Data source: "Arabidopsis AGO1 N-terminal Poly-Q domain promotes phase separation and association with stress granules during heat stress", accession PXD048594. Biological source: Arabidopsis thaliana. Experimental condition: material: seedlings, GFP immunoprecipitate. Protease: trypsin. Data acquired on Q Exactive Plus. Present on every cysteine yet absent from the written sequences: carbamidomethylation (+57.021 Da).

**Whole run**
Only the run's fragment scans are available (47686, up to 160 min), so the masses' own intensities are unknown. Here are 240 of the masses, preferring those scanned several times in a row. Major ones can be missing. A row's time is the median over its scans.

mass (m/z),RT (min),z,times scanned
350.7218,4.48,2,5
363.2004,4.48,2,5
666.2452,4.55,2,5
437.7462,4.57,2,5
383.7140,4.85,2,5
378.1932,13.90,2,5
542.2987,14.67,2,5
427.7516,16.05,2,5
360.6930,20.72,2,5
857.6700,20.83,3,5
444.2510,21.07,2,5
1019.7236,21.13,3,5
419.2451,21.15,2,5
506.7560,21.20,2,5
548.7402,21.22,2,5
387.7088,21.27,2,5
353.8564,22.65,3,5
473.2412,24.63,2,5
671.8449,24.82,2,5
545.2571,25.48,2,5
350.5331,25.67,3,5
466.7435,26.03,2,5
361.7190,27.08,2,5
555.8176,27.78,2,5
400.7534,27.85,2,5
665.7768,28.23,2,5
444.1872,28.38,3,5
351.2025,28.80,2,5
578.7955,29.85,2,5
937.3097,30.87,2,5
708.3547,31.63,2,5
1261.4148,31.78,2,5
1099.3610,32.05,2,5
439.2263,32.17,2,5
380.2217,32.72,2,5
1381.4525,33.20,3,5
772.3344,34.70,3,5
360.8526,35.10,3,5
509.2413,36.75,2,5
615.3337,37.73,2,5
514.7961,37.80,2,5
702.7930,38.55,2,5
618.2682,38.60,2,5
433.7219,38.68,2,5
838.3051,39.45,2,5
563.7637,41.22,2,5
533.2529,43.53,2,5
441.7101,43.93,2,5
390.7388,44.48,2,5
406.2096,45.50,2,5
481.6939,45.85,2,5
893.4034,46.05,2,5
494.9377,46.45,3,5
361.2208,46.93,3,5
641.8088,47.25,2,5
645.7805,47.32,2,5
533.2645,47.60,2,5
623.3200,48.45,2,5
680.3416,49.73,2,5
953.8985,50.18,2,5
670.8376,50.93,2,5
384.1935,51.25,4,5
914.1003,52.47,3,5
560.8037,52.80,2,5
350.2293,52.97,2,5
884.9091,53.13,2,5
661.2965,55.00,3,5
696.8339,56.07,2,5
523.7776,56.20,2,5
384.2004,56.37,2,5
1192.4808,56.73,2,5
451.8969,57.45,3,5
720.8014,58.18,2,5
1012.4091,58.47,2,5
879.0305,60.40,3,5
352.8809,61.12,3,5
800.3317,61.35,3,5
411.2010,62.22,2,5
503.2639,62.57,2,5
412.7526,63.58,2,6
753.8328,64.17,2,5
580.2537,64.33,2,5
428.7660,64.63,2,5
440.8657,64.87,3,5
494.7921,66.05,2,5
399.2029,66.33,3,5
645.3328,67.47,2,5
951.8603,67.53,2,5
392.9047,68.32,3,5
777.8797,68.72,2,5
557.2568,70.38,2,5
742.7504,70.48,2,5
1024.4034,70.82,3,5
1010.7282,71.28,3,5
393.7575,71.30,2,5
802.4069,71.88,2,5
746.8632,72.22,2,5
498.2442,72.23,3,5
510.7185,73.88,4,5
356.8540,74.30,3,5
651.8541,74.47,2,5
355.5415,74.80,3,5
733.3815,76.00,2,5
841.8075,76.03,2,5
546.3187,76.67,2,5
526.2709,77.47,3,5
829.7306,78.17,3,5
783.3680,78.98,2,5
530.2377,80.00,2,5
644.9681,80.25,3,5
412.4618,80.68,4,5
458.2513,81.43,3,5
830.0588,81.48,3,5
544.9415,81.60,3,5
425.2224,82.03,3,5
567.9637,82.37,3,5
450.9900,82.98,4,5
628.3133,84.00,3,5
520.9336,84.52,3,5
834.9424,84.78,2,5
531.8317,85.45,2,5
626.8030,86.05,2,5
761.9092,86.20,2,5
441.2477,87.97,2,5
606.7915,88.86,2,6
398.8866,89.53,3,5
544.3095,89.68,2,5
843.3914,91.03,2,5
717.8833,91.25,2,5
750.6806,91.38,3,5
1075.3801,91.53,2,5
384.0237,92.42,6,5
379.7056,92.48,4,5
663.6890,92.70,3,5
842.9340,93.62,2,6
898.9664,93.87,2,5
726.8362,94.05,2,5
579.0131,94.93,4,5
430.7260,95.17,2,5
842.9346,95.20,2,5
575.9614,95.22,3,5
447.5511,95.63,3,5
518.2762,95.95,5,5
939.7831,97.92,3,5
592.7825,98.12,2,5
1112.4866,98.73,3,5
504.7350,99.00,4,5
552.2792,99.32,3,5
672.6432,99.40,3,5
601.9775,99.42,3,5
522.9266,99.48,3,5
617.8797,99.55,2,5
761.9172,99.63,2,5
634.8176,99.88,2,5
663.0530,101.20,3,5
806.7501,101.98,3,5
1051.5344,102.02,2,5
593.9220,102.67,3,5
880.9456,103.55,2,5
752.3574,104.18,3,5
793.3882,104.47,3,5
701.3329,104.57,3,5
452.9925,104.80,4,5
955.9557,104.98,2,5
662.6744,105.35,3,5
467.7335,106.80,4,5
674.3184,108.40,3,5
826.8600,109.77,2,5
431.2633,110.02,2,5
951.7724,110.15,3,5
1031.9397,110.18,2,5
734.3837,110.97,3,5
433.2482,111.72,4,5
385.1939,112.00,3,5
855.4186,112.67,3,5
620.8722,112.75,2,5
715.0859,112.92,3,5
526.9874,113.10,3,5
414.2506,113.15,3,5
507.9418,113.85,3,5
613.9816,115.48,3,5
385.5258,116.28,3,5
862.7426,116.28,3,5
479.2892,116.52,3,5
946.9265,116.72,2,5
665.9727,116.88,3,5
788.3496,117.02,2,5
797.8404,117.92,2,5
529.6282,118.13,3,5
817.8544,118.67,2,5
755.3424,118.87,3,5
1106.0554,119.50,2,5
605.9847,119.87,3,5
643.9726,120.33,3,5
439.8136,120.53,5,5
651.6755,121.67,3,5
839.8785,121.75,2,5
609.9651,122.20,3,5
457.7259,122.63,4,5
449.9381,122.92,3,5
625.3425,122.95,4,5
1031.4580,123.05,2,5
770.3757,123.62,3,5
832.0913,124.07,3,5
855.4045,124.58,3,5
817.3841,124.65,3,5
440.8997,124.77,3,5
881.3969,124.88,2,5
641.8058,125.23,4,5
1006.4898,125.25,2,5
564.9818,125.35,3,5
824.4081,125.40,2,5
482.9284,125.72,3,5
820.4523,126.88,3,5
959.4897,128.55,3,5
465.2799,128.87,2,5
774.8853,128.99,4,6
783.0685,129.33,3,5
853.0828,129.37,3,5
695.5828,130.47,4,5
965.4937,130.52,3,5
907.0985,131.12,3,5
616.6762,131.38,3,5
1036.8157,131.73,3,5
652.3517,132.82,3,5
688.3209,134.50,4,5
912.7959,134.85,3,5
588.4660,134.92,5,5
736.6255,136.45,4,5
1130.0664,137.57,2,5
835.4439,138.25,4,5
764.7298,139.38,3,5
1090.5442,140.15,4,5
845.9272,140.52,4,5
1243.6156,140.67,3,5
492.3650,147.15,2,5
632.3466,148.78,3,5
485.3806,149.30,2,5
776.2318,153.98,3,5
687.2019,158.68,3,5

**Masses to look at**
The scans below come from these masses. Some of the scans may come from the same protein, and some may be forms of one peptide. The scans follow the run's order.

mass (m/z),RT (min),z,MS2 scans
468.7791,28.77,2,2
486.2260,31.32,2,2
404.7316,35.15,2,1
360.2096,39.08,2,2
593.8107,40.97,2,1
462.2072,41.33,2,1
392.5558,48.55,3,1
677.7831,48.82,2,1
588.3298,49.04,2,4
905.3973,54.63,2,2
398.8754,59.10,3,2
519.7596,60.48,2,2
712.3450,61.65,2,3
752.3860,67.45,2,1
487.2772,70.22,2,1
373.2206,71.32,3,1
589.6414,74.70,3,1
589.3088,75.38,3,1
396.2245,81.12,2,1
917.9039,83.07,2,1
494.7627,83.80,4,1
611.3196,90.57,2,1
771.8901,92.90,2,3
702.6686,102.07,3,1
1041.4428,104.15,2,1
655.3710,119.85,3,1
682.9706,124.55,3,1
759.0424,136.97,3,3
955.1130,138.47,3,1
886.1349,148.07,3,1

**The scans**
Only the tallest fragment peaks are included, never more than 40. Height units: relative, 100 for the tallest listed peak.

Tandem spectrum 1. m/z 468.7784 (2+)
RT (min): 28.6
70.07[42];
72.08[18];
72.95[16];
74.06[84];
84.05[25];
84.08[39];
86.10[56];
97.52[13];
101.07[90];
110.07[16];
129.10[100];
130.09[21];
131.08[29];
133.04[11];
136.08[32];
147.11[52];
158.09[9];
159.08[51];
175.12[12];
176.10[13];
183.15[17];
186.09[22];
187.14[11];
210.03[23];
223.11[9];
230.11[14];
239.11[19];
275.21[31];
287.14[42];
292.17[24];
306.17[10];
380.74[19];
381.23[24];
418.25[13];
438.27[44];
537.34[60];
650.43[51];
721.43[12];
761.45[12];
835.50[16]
Interpreted peaks: 72.08 Imm-V, 74.06 a1, 84.05 Imm-Q-NH3, 84.08 Imm-K-NH3, 86.10 Imm-L/I, 101.07 Imm-Q, 129.10 y1-H2O, 130.09 y1-NH3, 131.08 a2, 136.08 Imm-Y, 147.11 y1, 158.09 int GQ-CO, 159.08 b2, 186.09 int GQ, 275.21 y2, 287.14 b3, 292.17 int YK, 381.23 y6-NH3++, 418.25 y7++, 438.27 y3, 537.34 y4, 650.43 y5, 761.45 y6-NH3, 835.50 y7
Sequence: TGQIVYKK
Certainty: 99%
Runners-up: none found
Source protein: Uncharacterized protein At2g37660, chloroplastic (At2g37660, O80934) (or a close relative)

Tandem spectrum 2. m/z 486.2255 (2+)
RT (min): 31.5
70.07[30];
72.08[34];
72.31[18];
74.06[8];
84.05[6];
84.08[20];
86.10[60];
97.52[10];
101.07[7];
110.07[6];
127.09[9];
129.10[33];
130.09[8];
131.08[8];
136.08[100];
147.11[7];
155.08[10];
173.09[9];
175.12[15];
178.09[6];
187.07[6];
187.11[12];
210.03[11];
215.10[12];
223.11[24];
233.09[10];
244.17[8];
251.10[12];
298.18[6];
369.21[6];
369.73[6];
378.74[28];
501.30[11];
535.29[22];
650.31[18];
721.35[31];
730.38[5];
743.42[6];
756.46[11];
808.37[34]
Interpreted peaks: 72.08 Imm-V, 136.08 Imm-Y, 175.12 y1, 187.07 int AD, 187.11 int SV, 223.11 a2, 233.09 b2-H2O, 251.10 b2, 535.29 y5, 650.31 y6, 721.35 y7, 808.37 y8
Sequence: YSADSSSVR
Certainty: 99%
Runners-up: none found
Source protein: Uncharacterized protein F15G16.80 (F15G16.80, Q9M369)

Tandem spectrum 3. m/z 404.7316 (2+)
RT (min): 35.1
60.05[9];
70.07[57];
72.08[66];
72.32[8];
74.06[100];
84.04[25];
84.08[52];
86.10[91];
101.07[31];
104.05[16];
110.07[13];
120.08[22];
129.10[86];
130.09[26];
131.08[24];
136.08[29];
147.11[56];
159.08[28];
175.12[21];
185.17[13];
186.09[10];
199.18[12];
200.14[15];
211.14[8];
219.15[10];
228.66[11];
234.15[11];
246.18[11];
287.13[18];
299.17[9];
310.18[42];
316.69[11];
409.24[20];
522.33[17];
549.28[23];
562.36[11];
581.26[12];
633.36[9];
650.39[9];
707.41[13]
Relative to scan 1, the neutral mass is about 128.09 Da lighter. Shared peaks include that scan's b2, b3 and y1. Shifted by that mass: scan 1's y3 to 310.18 (y2 here), y4 to 409.24 (y3 here), y5 to 522.33 (y4 here), y7 to 707.41 (y6 here).
Interpreted peaks: 72.08 Imm-V, 74.06 a1, 84.04 Imm-Q-NH3, 84.08 Imm-K-NH3, 86.10 Imm-L/I, 101.07 Imm-Q, 129.10 y1-H2O, 130.09 y1-NH3, 131.08 a2, 136.08 Imm-Y, 147.11 y1, 159.08 b2, 186.09 int GQ, 287.13 b3, 299.17 int GQI, 310.18 y2, 409.24 y3, 522.33 y4, 633.36 y5-NH3, 650.39 y5, 707.41 y6
Sequence: TGQIVYK
Certainty: 99%
Runners-up: none found
Source protein: Uncharacterized protein At2g37660, chloroplastic (At2g37660, O80934) (or a close relative)

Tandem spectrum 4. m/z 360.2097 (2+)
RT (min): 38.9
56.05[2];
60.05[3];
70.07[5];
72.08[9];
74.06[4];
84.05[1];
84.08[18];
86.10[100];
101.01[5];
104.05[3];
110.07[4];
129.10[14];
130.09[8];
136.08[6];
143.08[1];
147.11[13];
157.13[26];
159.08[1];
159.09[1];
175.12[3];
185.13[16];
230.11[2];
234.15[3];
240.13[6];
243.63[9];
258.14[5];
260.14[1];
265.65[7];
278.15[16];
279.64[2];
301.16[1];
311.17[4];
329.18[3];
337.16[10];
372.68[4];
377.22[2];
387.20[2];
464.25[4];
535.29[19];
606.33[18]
Interpreted peaks: 60.05 Imm-S, 72.08 Imm-V, 84.08 Imm-K-NH3, 86.10 Imm-L/I, 104.05 Imm-M, 129.10 y1-H2O, 130.09 y1-NH3, 143.08 int AA, 147.11 y1, 157.13 a2, 159.08 int AS, 185.13 b2, 230.11 int AAS, 240.13 int ASV-H2O, 258.14 int ASV, 260.14 y2-H2O, 278.15 y2, 329.18 int AASV, 377.22 y3, 464.25 y4, 535.29 y5, 606.33 y6
Sequence: LAASVMK
Certainty: 99%
Runners-up: none found
Source protein: Large ribosomal subunit protein eL19x (RPL19A, Q9SRX2) (or a close relative)

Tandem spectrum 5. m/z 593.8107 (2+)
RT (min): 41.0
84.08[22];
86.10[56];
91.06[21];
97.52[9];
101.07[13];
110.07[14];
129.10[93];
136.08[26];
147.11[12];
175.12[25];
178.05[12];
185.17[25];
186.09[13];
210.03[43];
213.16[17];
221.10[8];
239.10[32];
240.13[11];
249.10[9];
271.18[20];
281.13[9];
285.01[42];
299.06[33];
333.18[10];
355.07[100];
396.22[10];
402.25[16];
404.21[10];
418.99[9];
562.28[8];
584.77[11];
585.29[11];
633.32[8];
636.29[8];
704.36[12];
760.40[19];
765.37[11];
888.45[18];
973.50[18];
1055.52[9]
Interpreted peaks: 84.08 Imm-K-NH3, 86.10 Imm-L/I, 101.07 a2, 175.12 y1, 186.09 b3, 271.18 y2-NH3, 402.25 y4, 760.40 y7, 888.45 y8
Sequence: AGGLQDKDGGIR
Certainty: 90%
Runners-up: none found
Source protein: Uncharacterized protein At2g37660, chloroplastic (At2g37660, O80934)

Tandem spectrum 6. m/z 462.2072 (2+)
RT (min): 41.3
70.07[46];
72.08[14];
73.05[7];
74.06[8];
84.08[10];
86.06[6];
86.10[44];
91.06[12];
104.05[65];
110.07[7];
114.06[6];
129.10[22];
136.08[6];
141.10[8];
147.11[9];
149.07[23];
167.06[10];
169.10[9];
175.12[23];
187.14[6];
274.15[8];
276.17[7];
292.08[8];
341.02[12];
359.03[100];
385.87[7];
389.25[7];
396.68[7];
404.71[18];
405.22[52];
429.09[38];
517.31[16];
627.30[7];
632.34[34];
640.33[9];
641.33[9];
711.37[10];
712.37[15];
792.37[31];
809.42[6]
Interpreted peaks: 74.06 Imm-T, 86.10 Imm-L/I, 104.05 Imm-M, 175.12 y1, 276.17 y2, 292.08 b2, 389.25 y3, 396.68 y6++, 517.31 y4, 632.34 y5, 792.37 y6
Sequence: MCDQLTR
Certainty: 99%
Runners-up: none found
Source protein: DEAD-box ATP-dependent RNA helicase 14 (RH14, Q8H136)

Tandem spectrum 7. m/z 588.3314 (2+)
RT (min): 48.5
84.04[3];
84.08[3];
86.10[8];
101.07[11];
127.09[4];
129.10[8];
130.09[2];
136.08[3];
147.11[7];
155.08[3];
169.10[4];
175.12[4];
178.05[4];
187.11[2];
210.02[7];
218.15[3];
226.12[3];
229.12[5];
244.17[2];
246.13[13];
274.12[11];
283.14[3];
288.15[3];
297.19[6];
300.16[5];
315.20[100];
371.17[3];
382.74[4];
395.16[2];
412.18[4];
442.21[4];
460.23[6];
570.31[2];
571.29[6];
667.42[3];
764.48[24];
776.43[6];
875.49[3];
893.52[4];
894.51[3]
Interpreted peaks: 84.04 Imm-E-H2O, 84.08 Imm-K-NH3, 86.10 Imm-L/I, 101.07 Imm-Q, 127.09 a2, 155.08 b2, 175.12 y1, 283.14 b3, 382.74 y7++, 395.16 b4-NH3, 412.18 b4, 667.42 y6, 764.48 y7, 893.52 y8
Sequence: GPQEPPKLGPR
Certainty: 99%
Runners-up: none found
Source protein: Photosystem I reaction center subunit VI-1, chloroplastic (PSAH1, Q9SUI7) (or a close relative)

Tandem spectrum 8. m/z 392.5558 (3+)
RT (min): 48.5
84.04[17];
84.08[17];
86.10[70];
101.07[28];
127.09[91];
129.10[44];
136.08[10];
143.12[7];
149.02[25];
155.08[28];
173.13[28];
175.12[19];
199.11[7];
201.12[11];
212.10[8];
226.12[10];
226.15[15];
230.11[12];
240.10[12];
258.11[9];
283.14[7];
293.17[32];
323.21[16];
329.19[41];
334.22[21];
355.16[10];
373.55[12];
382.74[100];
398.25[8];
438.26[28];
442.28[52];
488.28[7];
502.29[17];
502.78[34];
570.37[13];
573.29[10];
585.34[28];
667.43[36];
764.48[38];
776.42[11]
Same neutral mass as scan 7, at another charge and at about the same time. Recurring here: that scan's b2, b3, y1, y6, y7 and y7++.
Interpreted peaks: 84.04 Imm-E-H2O, 84.08 Imm-K-NH3, 86.10 Imm-L/I, 101.07 Imm-Q, 127.09 a2, 155.08 b2, 175.12 y1, 226.12 int PQ, 226.15 int PK, 230.11 int QE-CO, 240.10 int QE-H2O, 258.11 int QE, 283.14 b3, 323.21 int PPK, 329.19 y3, 334.22 y6++, 355.16 int PQE, 373.55 y10+++, 382.74 y7++, 438.26 y8-H2O++, 442.28 y4, 502.29 y9-H2O++, 502.78 y9-NH3++, 570.37 y5, 667.43 y6, 764.48 y7
Sequence: GPQEPPKLGPR
Certainty: 99%
Runners-up: none found
Source protein: Photosystem I reaction center subunit VI-1, chloroplastic (PSAH1, Q9SUI7) (or a close relative)

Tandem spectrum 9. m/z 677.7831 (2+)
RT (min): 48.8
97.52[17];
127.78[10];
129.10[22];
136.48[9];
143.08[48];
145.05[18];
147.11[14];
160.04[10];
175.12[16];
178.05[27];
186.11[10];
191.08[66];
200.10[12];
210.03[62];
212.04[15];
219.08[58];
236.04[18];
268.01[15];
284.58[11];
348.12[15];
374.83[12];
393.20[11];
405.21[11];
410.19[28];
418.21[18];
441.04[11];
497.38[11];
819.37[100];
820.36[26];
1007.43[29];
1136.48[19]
Interpreted peaks: 129.10 y1-H2O, 147.11 y1, 191.08 a2, 219.08 b2, 348.12 b3, 405.21 y4, 410.19 y8++, 819.37 y8, 1007.43 y10, 1136.48 y11
Sequence: SMESTPMDASGNK
Certainty: 90%
Runners-up: none found
Source protein: ATP-dependent 6-phosphofructokinase 7 (PFK7, Q9C5J7)

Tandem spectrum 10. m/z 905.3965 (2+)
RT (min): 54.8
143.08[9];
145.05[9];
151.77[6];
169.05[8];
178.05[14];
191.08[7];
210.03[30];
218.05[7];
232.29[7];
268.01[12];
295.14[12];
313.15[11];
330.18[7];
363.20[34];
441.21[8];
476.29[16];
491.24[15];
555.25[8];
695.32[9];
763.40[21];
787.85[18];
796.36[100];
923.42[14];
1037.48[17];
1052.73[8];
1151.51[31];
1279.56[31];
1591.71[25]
Interpreted peaks: 191.08 a2, 295.14 int PSQ-H2O, 313.15 int PSQ, 363.20 y3, 441.21 int PSQQ, 476.29 y4, 555.25 int PSQQN, 695.32 y12-H2O++, 763.40 y7, 787.85 y14-NH3++, 796.36 y14++, 923.42 y8, 1037.48 y9, 1151.51 y10, 1279.56 y11, 1591.71 y14
Sequence: SMPSQQNNCGTEITSR
Certainty: 99%
Runners-up: none found
Source protein: Uncharacterized protein F15G16.80 (F15G16.80, Q9M369)

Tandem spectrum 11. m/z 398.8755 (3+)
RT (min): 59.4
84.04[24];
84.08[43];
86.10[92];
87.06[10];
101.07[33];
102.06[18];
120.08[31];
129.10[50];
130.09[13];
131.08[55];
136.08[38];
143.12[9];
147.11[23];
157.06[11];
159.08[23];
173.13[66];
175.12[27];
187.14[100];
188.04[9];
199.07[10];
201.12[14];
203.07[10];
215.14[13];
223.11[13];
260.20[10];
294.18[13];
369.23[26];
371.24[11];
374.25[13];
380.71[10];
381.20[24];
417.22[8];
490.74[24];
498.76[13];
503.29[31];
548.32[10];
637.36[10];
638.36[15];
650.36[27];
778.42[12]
Interpreted peaks: 84.04 Imm-E-H2O, 84.08 Imm-K-NH3, 86.10 Imm-L/I, 101.07 Imm-Q, 102.06 Imm-E, 120.08 Imm-F, 173.13 int LS-CO, 175.12 y1, 187.14 a2, 201.12 int LS, 203.07 int SD, 215.14 b2, 374.25 y3, 380.71 y6-H2O++, 381.20 y6-NH3++, 490.74 y8++, 503.29 y4, 650.36 y5, 778.42 y6
Sequence: TLSDQFEAKR
Certainty: 99%
Runners-up: none found
Source protein: Large ribosomal subunit protein eL19x (RPL19A, Q9SRX2) (or a close relative)

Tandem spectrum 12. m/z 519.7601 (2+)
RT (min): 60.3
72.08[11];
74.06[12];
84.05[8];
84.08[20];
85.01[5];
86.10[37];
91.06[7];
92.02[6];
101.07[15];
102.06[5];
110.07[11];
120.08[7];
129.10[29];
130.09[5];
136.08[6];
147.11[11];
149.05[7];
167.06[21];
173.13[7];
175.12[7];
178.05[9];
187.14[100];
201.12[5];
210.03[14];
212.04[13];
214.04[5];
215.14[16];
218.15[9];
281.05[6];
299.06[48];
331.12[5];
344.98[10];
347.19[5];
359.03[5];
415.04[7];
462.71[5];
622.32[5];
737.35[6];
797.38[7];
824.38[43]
Compared with scan 11, the neutral mass is about 156.10 Da lighter. The peaks in common include that scan's b2. Moved by the same mass: that scan's y3 to 218.15 (y2 here), y4 to 347.19 (y3 here), y6 to 622.32 (y5 here).
Interpreted peaks: 74.06 a1, 84.05 Imm-E-H2O, 84.08 Imm-K-NH3, 86.10 Imm-L/I, 101.07 Imm-Q, 102.06 Imm-E, 120.08 Imm-F, 129.10 y1-H2O, 130.09 y1-NH3, 147.11 y1, 187.14 a2, 201.12 y2-NH3, 215.14 b2, 218.15 y2, 331.12 int SDQ, 347.19 y3, 622.32 y5, 737.35 y6, 824.38 y7
Sequence: TLSDQFEAK
Certainty: 99%
Runners-up: none found
Source protein: Large ribosomal subunit protein eL19x (RPL19A, Q9SRX2) (or a close relative)

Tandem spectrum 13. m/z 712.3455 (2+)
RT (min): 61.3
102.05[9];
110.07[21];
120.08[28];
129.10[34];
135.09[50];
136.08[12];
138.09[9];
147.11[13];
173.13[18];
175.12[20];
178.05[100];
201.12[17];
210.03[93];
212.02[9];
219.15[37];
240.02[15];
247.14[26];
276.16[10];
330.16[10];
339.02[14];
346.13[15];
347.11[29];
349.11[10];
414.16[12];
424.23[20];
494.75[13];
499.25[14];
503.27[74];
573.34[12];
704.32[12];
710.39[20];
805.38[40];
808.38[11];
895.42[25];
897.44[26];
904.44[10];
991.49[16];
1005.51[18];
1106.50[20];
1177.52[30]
Interpreted peaks: 102.05 Imm-E, 120.08 Imm-F, 175.12 y1, 219.15 a2, 247.14 b2, 704.32 y6, 805.38 y7, 904.44 y8, 991.49 y9, 1106.50 y10, 1177.52 y11
Sequence: VFADSVTGNQTER
Certainty: 99%
Runners-up: none found
Source protein: Flavonol 3-O-glucosyltransferase UGT89B1 (UGT89B1, Q9C9B0)

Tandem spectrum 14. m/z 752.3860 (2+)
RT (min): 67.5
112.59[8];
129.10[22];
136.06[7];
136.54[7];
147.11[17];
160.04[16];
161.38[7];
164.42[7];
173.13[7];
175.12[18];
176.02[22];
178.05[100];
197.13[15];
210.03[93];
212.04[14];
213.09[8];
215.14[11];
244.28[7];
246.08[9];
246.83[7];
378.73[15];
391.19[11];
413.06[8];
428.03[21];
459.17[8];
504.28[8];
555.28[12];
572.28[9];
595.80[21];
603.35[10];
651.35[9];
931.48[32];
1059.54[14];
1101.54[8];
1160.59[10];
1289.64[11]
Interpreted peaks: 175.12 y1, 197.13 b2-H2O, 215.14 b2, 391.19 y3, 504.28 y4, 555.28 b5-H2O, 572.28 y10-NH3++, 603.35 y5, 931.48 y8, 1059.54 y9, 1160.59 y10, 1289.64 y11
Sequence: ITETQNN[+0.9840]VVITDR
Certainty: 50%
Runners-up: ITETQN[+0.9840]NVVITDR [45%]
The fragments leave the site open.
Source protein: ATP-dependent 6-phosphofructokinase 7 (PFK7, Q9C5J7)

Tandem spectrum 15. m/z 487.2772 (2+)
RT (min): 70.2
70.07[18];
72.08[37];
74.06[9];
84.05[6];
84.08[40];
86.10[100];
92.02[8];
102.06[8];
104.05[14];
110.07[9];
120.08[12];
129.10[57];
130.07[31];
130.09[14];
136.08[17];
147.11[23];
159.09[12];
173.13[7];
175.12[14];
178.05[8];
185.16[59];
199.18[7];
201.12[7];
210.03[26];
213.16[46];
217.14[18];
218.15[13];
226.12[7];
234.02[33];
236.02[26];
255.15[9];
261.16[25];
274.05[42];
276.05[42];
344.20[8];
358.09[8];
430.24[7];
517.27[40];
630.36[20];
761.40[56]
Interpreted peaks: 70.07 Imm-P, 72.08 Imm-V, 86.10 Imm-L/I, 104.05 Imm-M, 173.13 int IS-CO, 175.12 y1, 185.16 a2, 201.12 int IS, 213.16 b2, 255.15 y2-NH3, 344.20 b3, 430.24 y4, 517.27 y5, 630.36 y6, 761.40 y7
Sequence: IVMISASPR
Certainty: 99%
Runners-up: none found
Source protein: Probable esterase KAI2 (KAI2, Q9SZU7)

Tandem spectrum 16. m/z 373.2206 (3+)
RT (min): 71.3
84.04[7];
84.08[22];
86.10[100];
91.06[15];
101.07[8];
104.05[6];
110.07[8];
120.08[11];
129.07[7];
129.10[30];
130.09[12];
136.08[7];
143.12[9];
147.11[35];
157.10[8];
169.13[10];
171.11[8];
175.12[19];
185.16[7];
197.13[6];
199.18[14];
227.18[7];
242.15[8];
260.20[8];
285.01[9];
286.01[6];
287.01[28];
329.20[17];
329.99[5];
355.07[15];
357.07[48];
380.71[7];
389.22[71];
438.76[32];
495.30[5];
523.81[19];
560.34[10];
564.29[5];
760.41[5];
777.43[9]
Interpreted peaks: 86.10 Imm-L/I, 101.07 a2, 129.07 b2, 136.08 Imm-Y, 143.12 int GI-CO, 169.13 int VP-CO, 171.11 int GI, 175.12 y1, 197.13 int VP, 242.15 b3, 380.71 y6-NH3++, 389.22 y6++, 438.76 y7++, 495.30 y8++, 523.81 y9++, 564.29 y4-NH3, 760.41 y6-NH3, 777.43 y6
Sequence: AGIVPVSYRR
Certainty: 99%
Runners-up: none found
Source protein: Expansin-A10 (EXPA10, Q9LDR9) (or a close relative)

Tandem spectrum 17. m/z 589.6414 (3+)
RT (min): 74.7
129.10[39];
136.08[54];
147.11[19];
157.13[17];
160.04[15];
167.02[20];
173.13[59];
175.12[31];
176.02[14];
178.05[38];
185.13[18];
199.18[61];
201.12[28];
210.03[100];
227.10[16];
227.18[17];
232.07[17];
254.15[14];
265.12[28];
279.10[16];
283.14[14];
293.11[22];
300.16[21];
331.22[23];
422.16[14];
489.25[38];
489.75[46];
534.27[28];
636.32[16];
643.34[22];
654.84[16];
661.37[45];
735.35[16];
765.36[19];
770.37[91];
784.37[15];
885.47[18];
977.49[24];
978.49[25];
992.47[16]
Interpreted peaks: 175.12 y1, 199.18 a2, 227.18 b2, 331.22 y2, 534.27 y9++, 654.84 y11++, 770.37 y13++
Sequence: LIACIQPNPPSEDRR selected as M+1
Certainty: 80%
Runners-up: none found
Source protein: Uncharacterized protein F15G16.80 (F15G16.80, Q9M369), if the peptide is right

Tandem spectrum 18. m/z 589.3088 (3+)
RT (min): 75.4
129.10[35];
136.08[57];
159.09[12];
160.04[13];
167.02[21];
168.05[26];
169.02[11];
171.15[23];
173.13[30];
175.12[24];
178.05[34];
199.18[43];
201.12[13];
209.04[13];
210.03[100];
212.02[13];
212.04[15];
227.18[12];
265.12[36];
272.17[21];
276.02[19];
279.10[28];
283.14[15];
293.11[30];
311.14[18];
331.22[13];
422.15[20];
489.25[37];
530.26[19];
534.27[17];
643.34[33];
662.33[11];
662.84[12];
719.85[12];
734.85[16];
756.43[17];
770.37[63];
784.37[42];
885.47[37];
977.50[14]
Interpreted peaks: 175.12 y1, 199.18 a2, 227.18 b2, 331.22 y2, 534.27 y9++, 662.33 y5, 734.85 y12++, 770.37 y13++
Sequence: LIACIQPNPPSEDRR
Certainty: 90%
Runners-up: none found
Source protein: Uncharacterized protein F15G16.80 (F15G16.80, Q9M369)

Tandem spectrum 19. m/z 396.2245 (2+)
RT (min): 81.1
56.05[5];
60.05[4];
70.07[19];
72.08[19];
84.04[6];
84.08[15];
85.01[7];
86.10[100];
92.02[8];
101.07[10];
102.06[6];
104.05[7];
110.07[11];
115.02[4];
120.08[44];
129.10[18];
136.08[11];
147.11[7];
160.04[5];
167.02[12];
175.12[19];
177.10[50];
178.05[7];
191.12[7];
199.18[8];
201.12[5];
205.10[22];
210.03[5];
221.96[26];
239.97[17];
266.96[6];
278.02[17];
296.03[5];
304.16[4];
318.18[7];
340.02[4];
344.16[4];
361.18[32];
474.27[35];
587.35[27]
Interpreted peaks: 84.04 Imm-E-H2O, 86.10 Imm-L/I, 102.06 Imm-E, 120.08 Imm-F, 175.12 y1, 177.10 a2, 205.10 b2, 304.16 y2, 318.18 b3, 344.16 y3-NH3, 361.18 y3, 474.27 y4, 587.35 y5
Sequence: GFLLGER
Certainty: 98%
Runners-up: none found
Source protein: GrpE protein homolog (EMB1241, Q9XQC7)

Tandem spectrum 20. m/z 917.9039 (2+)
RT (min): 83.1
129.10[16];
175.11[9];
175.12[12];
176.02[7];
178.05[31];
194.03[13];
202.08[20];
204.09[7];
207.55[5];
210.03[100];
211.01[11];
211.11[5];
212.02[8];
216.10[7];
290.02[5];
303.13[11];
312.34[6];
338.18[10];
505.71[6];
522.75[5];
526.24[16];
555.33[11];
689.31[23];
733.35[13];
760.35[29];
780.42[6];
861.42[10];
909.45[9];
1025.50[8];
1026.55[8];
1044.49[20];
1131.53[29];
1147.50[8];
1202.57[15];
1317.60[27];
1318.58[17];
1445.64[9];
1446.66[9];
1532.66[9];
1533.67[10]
Interpreted peaks: 175.12 y1, 202.08 b2, 216.10 int NT, 303.13 b3, 338.18 y2, 522.75 y9++, 526.24 y4, 689.31 y5, 760.35 y6, 1044.49 y9, 1131.53 y10, 1202.57 y11, 1317.60 y12, 1445.64 y13, 1446.66 y13 iso1, 1532.66 y14, 1533.67 y14 iso1
Sequence: SNTSQDASGNIAYGMYR
Certainty: 99%
Runners-up: none found
Source protein: Uncharacterized protein F15G16.80 (F15G16.80, Q9M369)

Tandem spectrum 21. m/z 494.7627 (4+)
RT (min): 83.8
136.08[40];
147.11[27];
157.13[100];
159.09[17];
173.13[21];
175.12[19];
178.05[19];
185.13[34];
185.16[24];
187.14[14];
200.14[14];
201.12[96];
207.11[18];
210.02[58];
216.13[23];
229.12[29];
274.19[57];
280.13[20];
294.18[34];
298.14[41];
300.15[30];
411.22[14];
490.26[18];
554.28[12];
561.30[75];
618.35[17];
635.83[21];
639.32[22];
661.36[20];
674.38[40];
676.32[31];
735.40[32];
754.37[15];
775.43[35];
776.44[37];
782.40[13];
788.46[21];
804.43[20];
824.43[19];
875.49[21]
Interpreted peaks: 147.11 y1, 157.13 a2, 185.13 b2, 294.18 y2, 300.15 b3, 490.26 p-H2O++++, 639.32 y12++, 735.40 y6, 782.40 y15++
Sequence: ALDLASKPEGTGTPTKDFK
Certainty: 90%
Runners-up: none found
Source protein: Uncharacterized protein At2g37660, chloroplastic (At2g37660, O80934)

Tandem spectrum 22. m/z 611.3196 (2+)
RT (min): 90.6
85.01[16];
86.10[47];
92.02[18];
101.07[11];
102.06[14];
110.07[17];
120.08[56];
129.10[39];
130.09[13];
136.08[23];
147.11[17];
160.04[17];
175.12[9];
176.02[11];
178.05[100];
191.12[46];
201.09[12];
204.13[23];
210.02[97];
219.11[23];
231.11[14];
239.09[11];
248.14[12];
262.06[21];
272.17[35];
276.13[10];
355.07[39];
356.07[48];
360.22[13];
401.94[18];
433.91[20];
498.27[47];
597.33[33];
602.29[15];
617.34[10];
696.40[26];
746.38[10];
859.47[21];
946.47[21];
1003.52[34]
Interpreted peaks: 102.06 Imm-E, 120.08 Imm-F, 136.08 Imm-Y, 175.12 y1, 191.12 a2, 219.11 b2, 248.14 a3, 272.17 y2, 276.13 b3, 498.27 y4, 597.33 y5, 696.40 y6, 859.47 y7, 1003.52 y9
Sequence: AFGSYVVPEPR
Certainty: 99%
Runners-up: none found
Source protein: Protein HEAT-STRESS-ASSOCIATED 32 (HSA32, Q8GWL1)

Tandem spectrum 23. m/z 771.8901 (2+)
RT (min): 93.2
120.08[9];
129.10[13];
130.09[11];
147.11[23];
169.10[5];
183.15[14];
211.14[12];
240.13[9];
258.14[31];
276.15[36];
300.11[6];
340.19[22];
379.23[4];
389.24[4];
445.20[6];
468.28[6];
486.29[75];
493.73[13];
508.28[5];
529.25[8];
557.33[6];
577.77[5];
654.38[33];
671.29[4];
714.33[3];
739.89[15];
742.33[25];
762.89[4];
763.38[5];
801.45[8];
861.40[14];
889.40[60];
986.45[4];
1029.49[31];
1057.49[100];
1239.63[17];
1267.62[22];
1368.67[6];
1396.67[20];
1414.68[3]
Interpreted peaks: 120.08 Imm-F, 129.10 y1-H2O, 130.09 y1-NH3, 147.11 y1, 258.14 y2-H2O, 276.15 y2, 389.24 y3, 577.77 b9++, 762.89 p-H2O++, 763.38 p-NH3++, 1239.63 a10, 1267.62 b10, 1368.67 a11, 1396.67 b11, 1414.68 y11
Sequence: KFSIWAYEELEK
Certainty: 40%
Runners-up: PFYERWKM[+15.9949]LEK [10%]
The evidence is split between these peptides.
Source protein: Receptor-like serine/threonine-protein kinase (AN1_LOCUS3458, A0A654EFW8), if the peptide is right

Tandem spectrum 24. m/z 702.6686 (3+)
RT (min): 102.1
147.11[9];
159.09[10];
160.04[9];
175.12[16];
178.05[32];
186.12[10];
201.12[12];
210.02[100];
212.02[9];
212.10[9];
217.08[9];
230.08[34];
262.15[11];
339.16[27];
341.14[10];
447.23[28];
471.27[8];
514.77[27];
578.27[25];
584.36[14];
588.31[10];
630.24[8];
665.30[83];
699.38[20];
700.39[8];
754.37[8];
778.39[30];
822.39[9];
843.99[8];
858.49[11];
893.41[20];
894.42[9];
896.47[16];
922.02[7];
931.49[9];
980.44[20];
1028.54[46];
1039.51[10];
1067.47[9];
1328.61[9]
Interpreted peaks: 159.09 Imm-W, 175.12 y1, 186.12 b2, 201.12 int IS, 212.10 int PN, 217.08 int ES, 262.15 y2, 341.14 int PNE, 447.23 y4, 471.27 b4, 578.27 y5, 584.36 b5, 630.24 int PNESSD, 665.30 y6, 699.38 b6, 778.39 y7, 893.41 y8, 980.44 y9, 1039.51 b9, 1067.47 y10, 1328.61 b12
Sequence: GKVWLDPNESSDISMANSR
Certainty: 99%
Runners-up: none found
Source protein: Large ribosomal subunit protein eL19x (RPL19A, Q9SRX2)

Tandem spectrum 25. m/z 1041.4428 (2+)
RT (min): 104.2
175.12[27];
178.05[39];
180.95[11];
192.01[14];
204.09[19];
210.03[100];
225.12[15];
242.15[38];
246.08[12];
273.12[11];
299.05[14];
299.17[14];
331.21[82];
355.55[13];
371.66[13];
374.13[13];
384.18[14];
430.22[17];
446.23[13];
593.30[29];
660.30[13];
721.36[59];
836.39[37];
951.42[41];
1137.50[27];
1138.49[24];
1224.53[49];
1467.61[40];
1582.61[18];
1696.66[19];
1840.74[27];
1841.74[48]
Interpreted peaks: 175.12 y1, 225.12 b2-NH3, 242.15 b2, 273.12 int QGS, 299.17 b3, 331.21 y3, 446.23 y4, 593.30 y5, 721.36 y7, 836.39 y8, 951.42 y9, 1137.50 y10, 1224.53 y11, 1467.61 y14, 1696.66 y17, 1840.74 y19, 1841.74 y19 iso1
Sequence: LQGSGGDGGESWDDGAFDGVR
Certainty: 99%
Runners-up: none found
Source protein: Jacalin-related lectin 20 (JAL20, O80998)

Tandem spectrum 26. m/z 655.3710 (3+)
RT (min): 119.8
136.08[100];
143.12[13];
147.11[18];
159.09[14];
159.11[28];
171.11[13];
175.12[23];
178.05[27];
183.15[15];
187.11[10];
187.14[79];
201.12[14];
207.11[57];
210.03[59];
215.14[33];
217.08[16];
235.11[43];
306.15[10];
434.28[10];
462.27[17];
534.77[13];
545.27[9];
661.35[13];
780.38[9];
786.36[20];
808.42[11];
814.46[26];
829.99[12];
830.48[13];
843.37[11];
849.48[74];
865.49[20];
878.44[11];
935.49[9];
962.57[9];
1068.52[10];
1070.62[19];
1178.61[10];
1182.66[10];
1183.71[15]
Interpreted peaks: 136.08 Imm-Y, 147.11 y1, 201.12 y4-NH3++, 207.11 a2, 235.11 b2, 306.15 b3, 814.46 y8, 829.99 y16++, 865.49 y17++, 1070.62 y11, 1183.71 y12
Sequence: YAAFNTLLGAKPIEGATVK
Certainty: 90%
Runners-up: none found
Source protein: Non-classical arabinogalactan protein 31 (AGP31, Q9FZA2)

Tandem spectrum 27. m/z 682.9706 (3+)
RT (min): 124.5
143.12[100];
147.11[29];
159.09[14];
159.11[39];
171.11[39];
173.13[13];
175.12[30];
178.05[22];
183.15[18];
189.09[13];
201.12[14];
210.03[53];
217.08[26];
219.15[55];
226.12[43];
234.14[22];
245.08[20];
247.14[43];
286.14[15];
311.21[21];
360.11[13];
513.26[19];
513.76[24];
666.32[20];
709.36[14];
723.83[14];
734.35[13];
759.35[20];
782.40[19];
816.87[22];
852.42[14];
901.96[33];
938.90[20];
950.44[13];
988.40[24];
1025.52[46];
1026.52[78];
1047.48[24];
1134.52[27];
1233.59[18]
Interpreted peaks: 143.12 a2, 147.11 y1, 171.11 b2, 234.14 y2, 286.14 b3, 360.11 int DED, 666.32 y10++, 723.83 y11++, 759.35 y12++, 816.87 y13++, 938.90 y15++
Sequence: GLDEDADEEMLRYEFSK
Certainty: 99%
Runners-up: none found
Source protein: SUPPRESSOR OF ABI3-5 (SUA, F4JCU0)

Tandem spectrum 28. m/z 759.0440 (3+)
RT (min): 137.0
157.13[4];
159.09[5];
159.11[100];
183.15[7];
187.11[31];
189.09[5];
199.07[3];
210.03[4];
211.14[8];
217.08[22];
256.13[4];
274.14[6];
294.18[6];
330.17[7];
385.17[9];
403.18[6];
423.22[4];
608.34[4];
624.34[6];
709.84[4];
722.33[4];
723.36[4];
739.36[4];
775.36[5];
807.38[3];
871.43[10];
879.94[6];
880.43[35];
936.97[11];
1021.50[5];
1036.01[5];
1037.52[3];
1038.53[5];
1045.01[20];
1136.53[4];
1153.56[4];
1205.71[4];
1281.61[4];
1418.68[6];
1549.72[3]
Interpreted peaks: no assignments
Sequence: none found

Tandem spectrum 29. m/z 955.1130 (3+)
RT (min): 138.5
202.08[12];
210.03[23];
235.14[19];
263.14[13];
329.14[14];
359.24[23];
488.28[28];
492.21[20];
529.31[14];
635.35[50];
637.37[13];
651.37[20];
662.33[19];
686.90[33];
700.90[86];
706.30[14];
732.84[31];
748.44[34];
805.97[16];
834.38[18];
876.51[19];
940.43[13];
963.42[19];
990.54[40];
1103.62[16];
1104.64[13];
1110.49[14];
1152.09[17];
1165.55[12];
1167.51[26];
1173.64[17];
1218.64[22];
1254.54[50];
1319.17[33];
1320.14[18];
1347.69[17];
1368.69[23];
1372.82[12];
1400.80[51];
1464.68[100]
Interpreted peaks: 235.14 a2, 263.14 b2, 329.14 int VND, 359.24 y3, 488.28 y4, 492.21 b4, 635.35 y5, 706.30 b6, 748.44 y6, 876.51 y7, 990.54 y8, 1103.62 y9, 1218.64 y10, 1347.69 y11
Sequence: YVNDVDYQGGFEQEDLNQLFEAIR selected as M+1
Certainty: 98%
Runners-up: none found
Source protein: Probable esterase KAI2 (KAI2, Q9SZU7)

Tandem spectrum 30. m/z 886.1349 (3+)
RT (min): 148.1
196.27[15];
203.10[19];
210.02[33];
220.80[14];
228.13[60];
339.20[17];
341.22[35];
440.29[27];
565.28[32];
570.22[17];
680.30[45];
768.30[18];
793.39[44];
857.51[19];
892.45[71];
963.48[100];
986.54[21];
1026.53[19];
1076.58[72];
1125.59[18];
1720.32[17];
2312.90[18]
Interpreted peaks: 228.13 b2, 341.22 b3, 440.29 b4, 565.28 y4, 680.30 y5, 793.39 y6, 892.45 y7, 963.48 y8, 1026.53 b10, 1076.58 y9, 1125.59 b11
Sequence: LNLVSNAQGEVVENLLAVLDNFER
Certainty: 90%
Runners-up: none found
Source protein: GrpE protein homolog (EMB1241, Q9XQC7)

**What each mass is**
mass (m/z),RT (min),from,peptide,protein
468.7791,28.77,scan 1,TGQIVYKK,At2g37660 (or a close relative)
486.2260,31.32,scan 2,YSADSSSVR,F15G16.80
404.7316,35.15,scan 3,TGQIVYK,At2g37660 (or a close relative)
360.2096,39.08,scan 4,LAASVMK,RPL19A (or a close relative)
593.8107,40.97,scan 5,AGGLQDKDGGIR,At2g37660
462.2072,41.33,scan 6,MCDQLTR,RH14
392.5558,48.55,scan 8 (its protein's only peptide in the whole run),GPQEPPKLGPR,PSAH1 (or a close relative) (rests on one peptide)
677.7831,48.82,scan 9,SMESTPMDASGNK,PFK7
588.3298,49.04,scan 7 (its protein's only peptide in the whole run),GPQEPPKLGPR,PSAH1 (or a close relative) (rests on one peptide)
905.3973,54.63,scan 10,SMPSQQNNCGTEITSR,F15G16.80
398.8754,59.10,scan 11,TLSDQFEAKR,RPL19A (or a close relative)
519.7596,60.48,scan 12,TLSDQFEAK,RPL19A (or a close relative)
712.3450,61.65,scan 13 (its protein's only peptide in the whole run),VFADSVTGNQTER,UGT89B1 (rests on one peptide)
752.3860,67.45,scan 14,ITETQNN[+0.9840]VVITDR (site uncertain),PFK7
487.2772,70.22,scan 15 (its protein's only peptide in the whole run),IVMISASPR,KAI2 (rests on one peptide)
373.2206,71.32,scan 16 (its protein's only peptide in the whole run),AGIVPVSYRR,EXPA10 (or a close relative) (rests on one peptide)
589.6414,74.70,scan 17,LIACIQPNPPSEDRR selected as M+1 (uncertain),"F15G16.80, if the peptide is right"
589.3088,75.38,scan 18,LIACIQPNPPSEDRR,F15G16.80
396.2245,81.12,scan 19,GFLLGER,GrpE protein homolog (Q9XQC7)
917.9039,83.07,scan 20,SNTSQDASGNIAYGMYR,F15G16.80
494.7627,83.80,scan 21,ALDLASKPEGTGTPTKDFK,At2g37660
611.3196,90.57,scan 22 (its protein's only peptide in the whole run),AFGSYVVPEPR,HSA32 (rests on one peptide)
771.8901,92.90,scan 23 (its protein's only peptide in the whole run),KFSIWAYEELEK (only a guess),"Receptor-like serine/threonine-protein kinase (A0A654EFW8), if the peptide is right (rests on one peptide)"
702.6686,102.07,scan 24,GKVWLDPNESSDISMANSR,RPL19A
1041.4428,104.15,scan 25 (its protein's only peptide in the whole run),LQGSGGDGGESWDDGAFDGVR,JAL20 (rests on one peptide)
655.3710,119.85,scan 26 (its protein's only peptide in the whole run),YAAFNTLLGAKPIEGATVK,AGP31 (rests on one peptide)
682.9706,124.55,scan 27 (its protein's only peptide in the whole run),GLDEDADEEMLRYEFSK,SUA (rests on one peptide)
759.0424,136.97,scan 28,unlabelled,-
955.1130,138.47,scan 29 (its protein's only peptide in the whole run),YVNDVDYQGGFEQEDLNQLFEAIR selected as M+1,KAI2 (rests on one peptide)
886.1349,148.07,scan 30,LNLVSNAQGEVVENLLAVLDNFER,GrpE protein homolog (Q9XQC7)

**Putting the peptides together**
- Scans 1, 3, 5 and 21: 4 peptides of Uncharacterized protein At2g37660, chloroplastic (At2g37660, O80934). These scans cover residues 88-95, 246-257 and 297-315 of its 325 residues. 2 of the peptides could also come from a close relative.
- Scans 2, 10, 18 and 20: 4 peptides of Uncharacterized protein F15G16.80 (F15G16.80, Q9M369). These scans cover residues 49-63, 429-444, 551-559 and 1201-1217 of its 1388 residues. Scan 17 may belong here too.
- Scans 4, 11, 12 and 24: 4 peptides of Large ribosomal subunit protein eL19x (RPL19A, Q9SRX2). These scans cover residues 10-16, 20-38 and 154-163 of its 214 residues. 3 of the peptides could also come from a close relative.
- Scans 9 and 14: 2 peptides of ATP-dependent 6-phosphofructokinase 7 (PFK7, Q9C5J7). These scans cover residues 329-341 and 424-436 of its 485 residues.
- Scans 15 and 29: 2 peptides of Probable esterase KAI2 (KAI2, Q9SZU7). These scans cover residues 115-147 of its 270 residues.
- Scans 19 and 30: 2 peptides of GrpE protein homolog (EMB1241, Q9XQC7). These scans cover residues 185-208 and 281-287 of its 326 residues.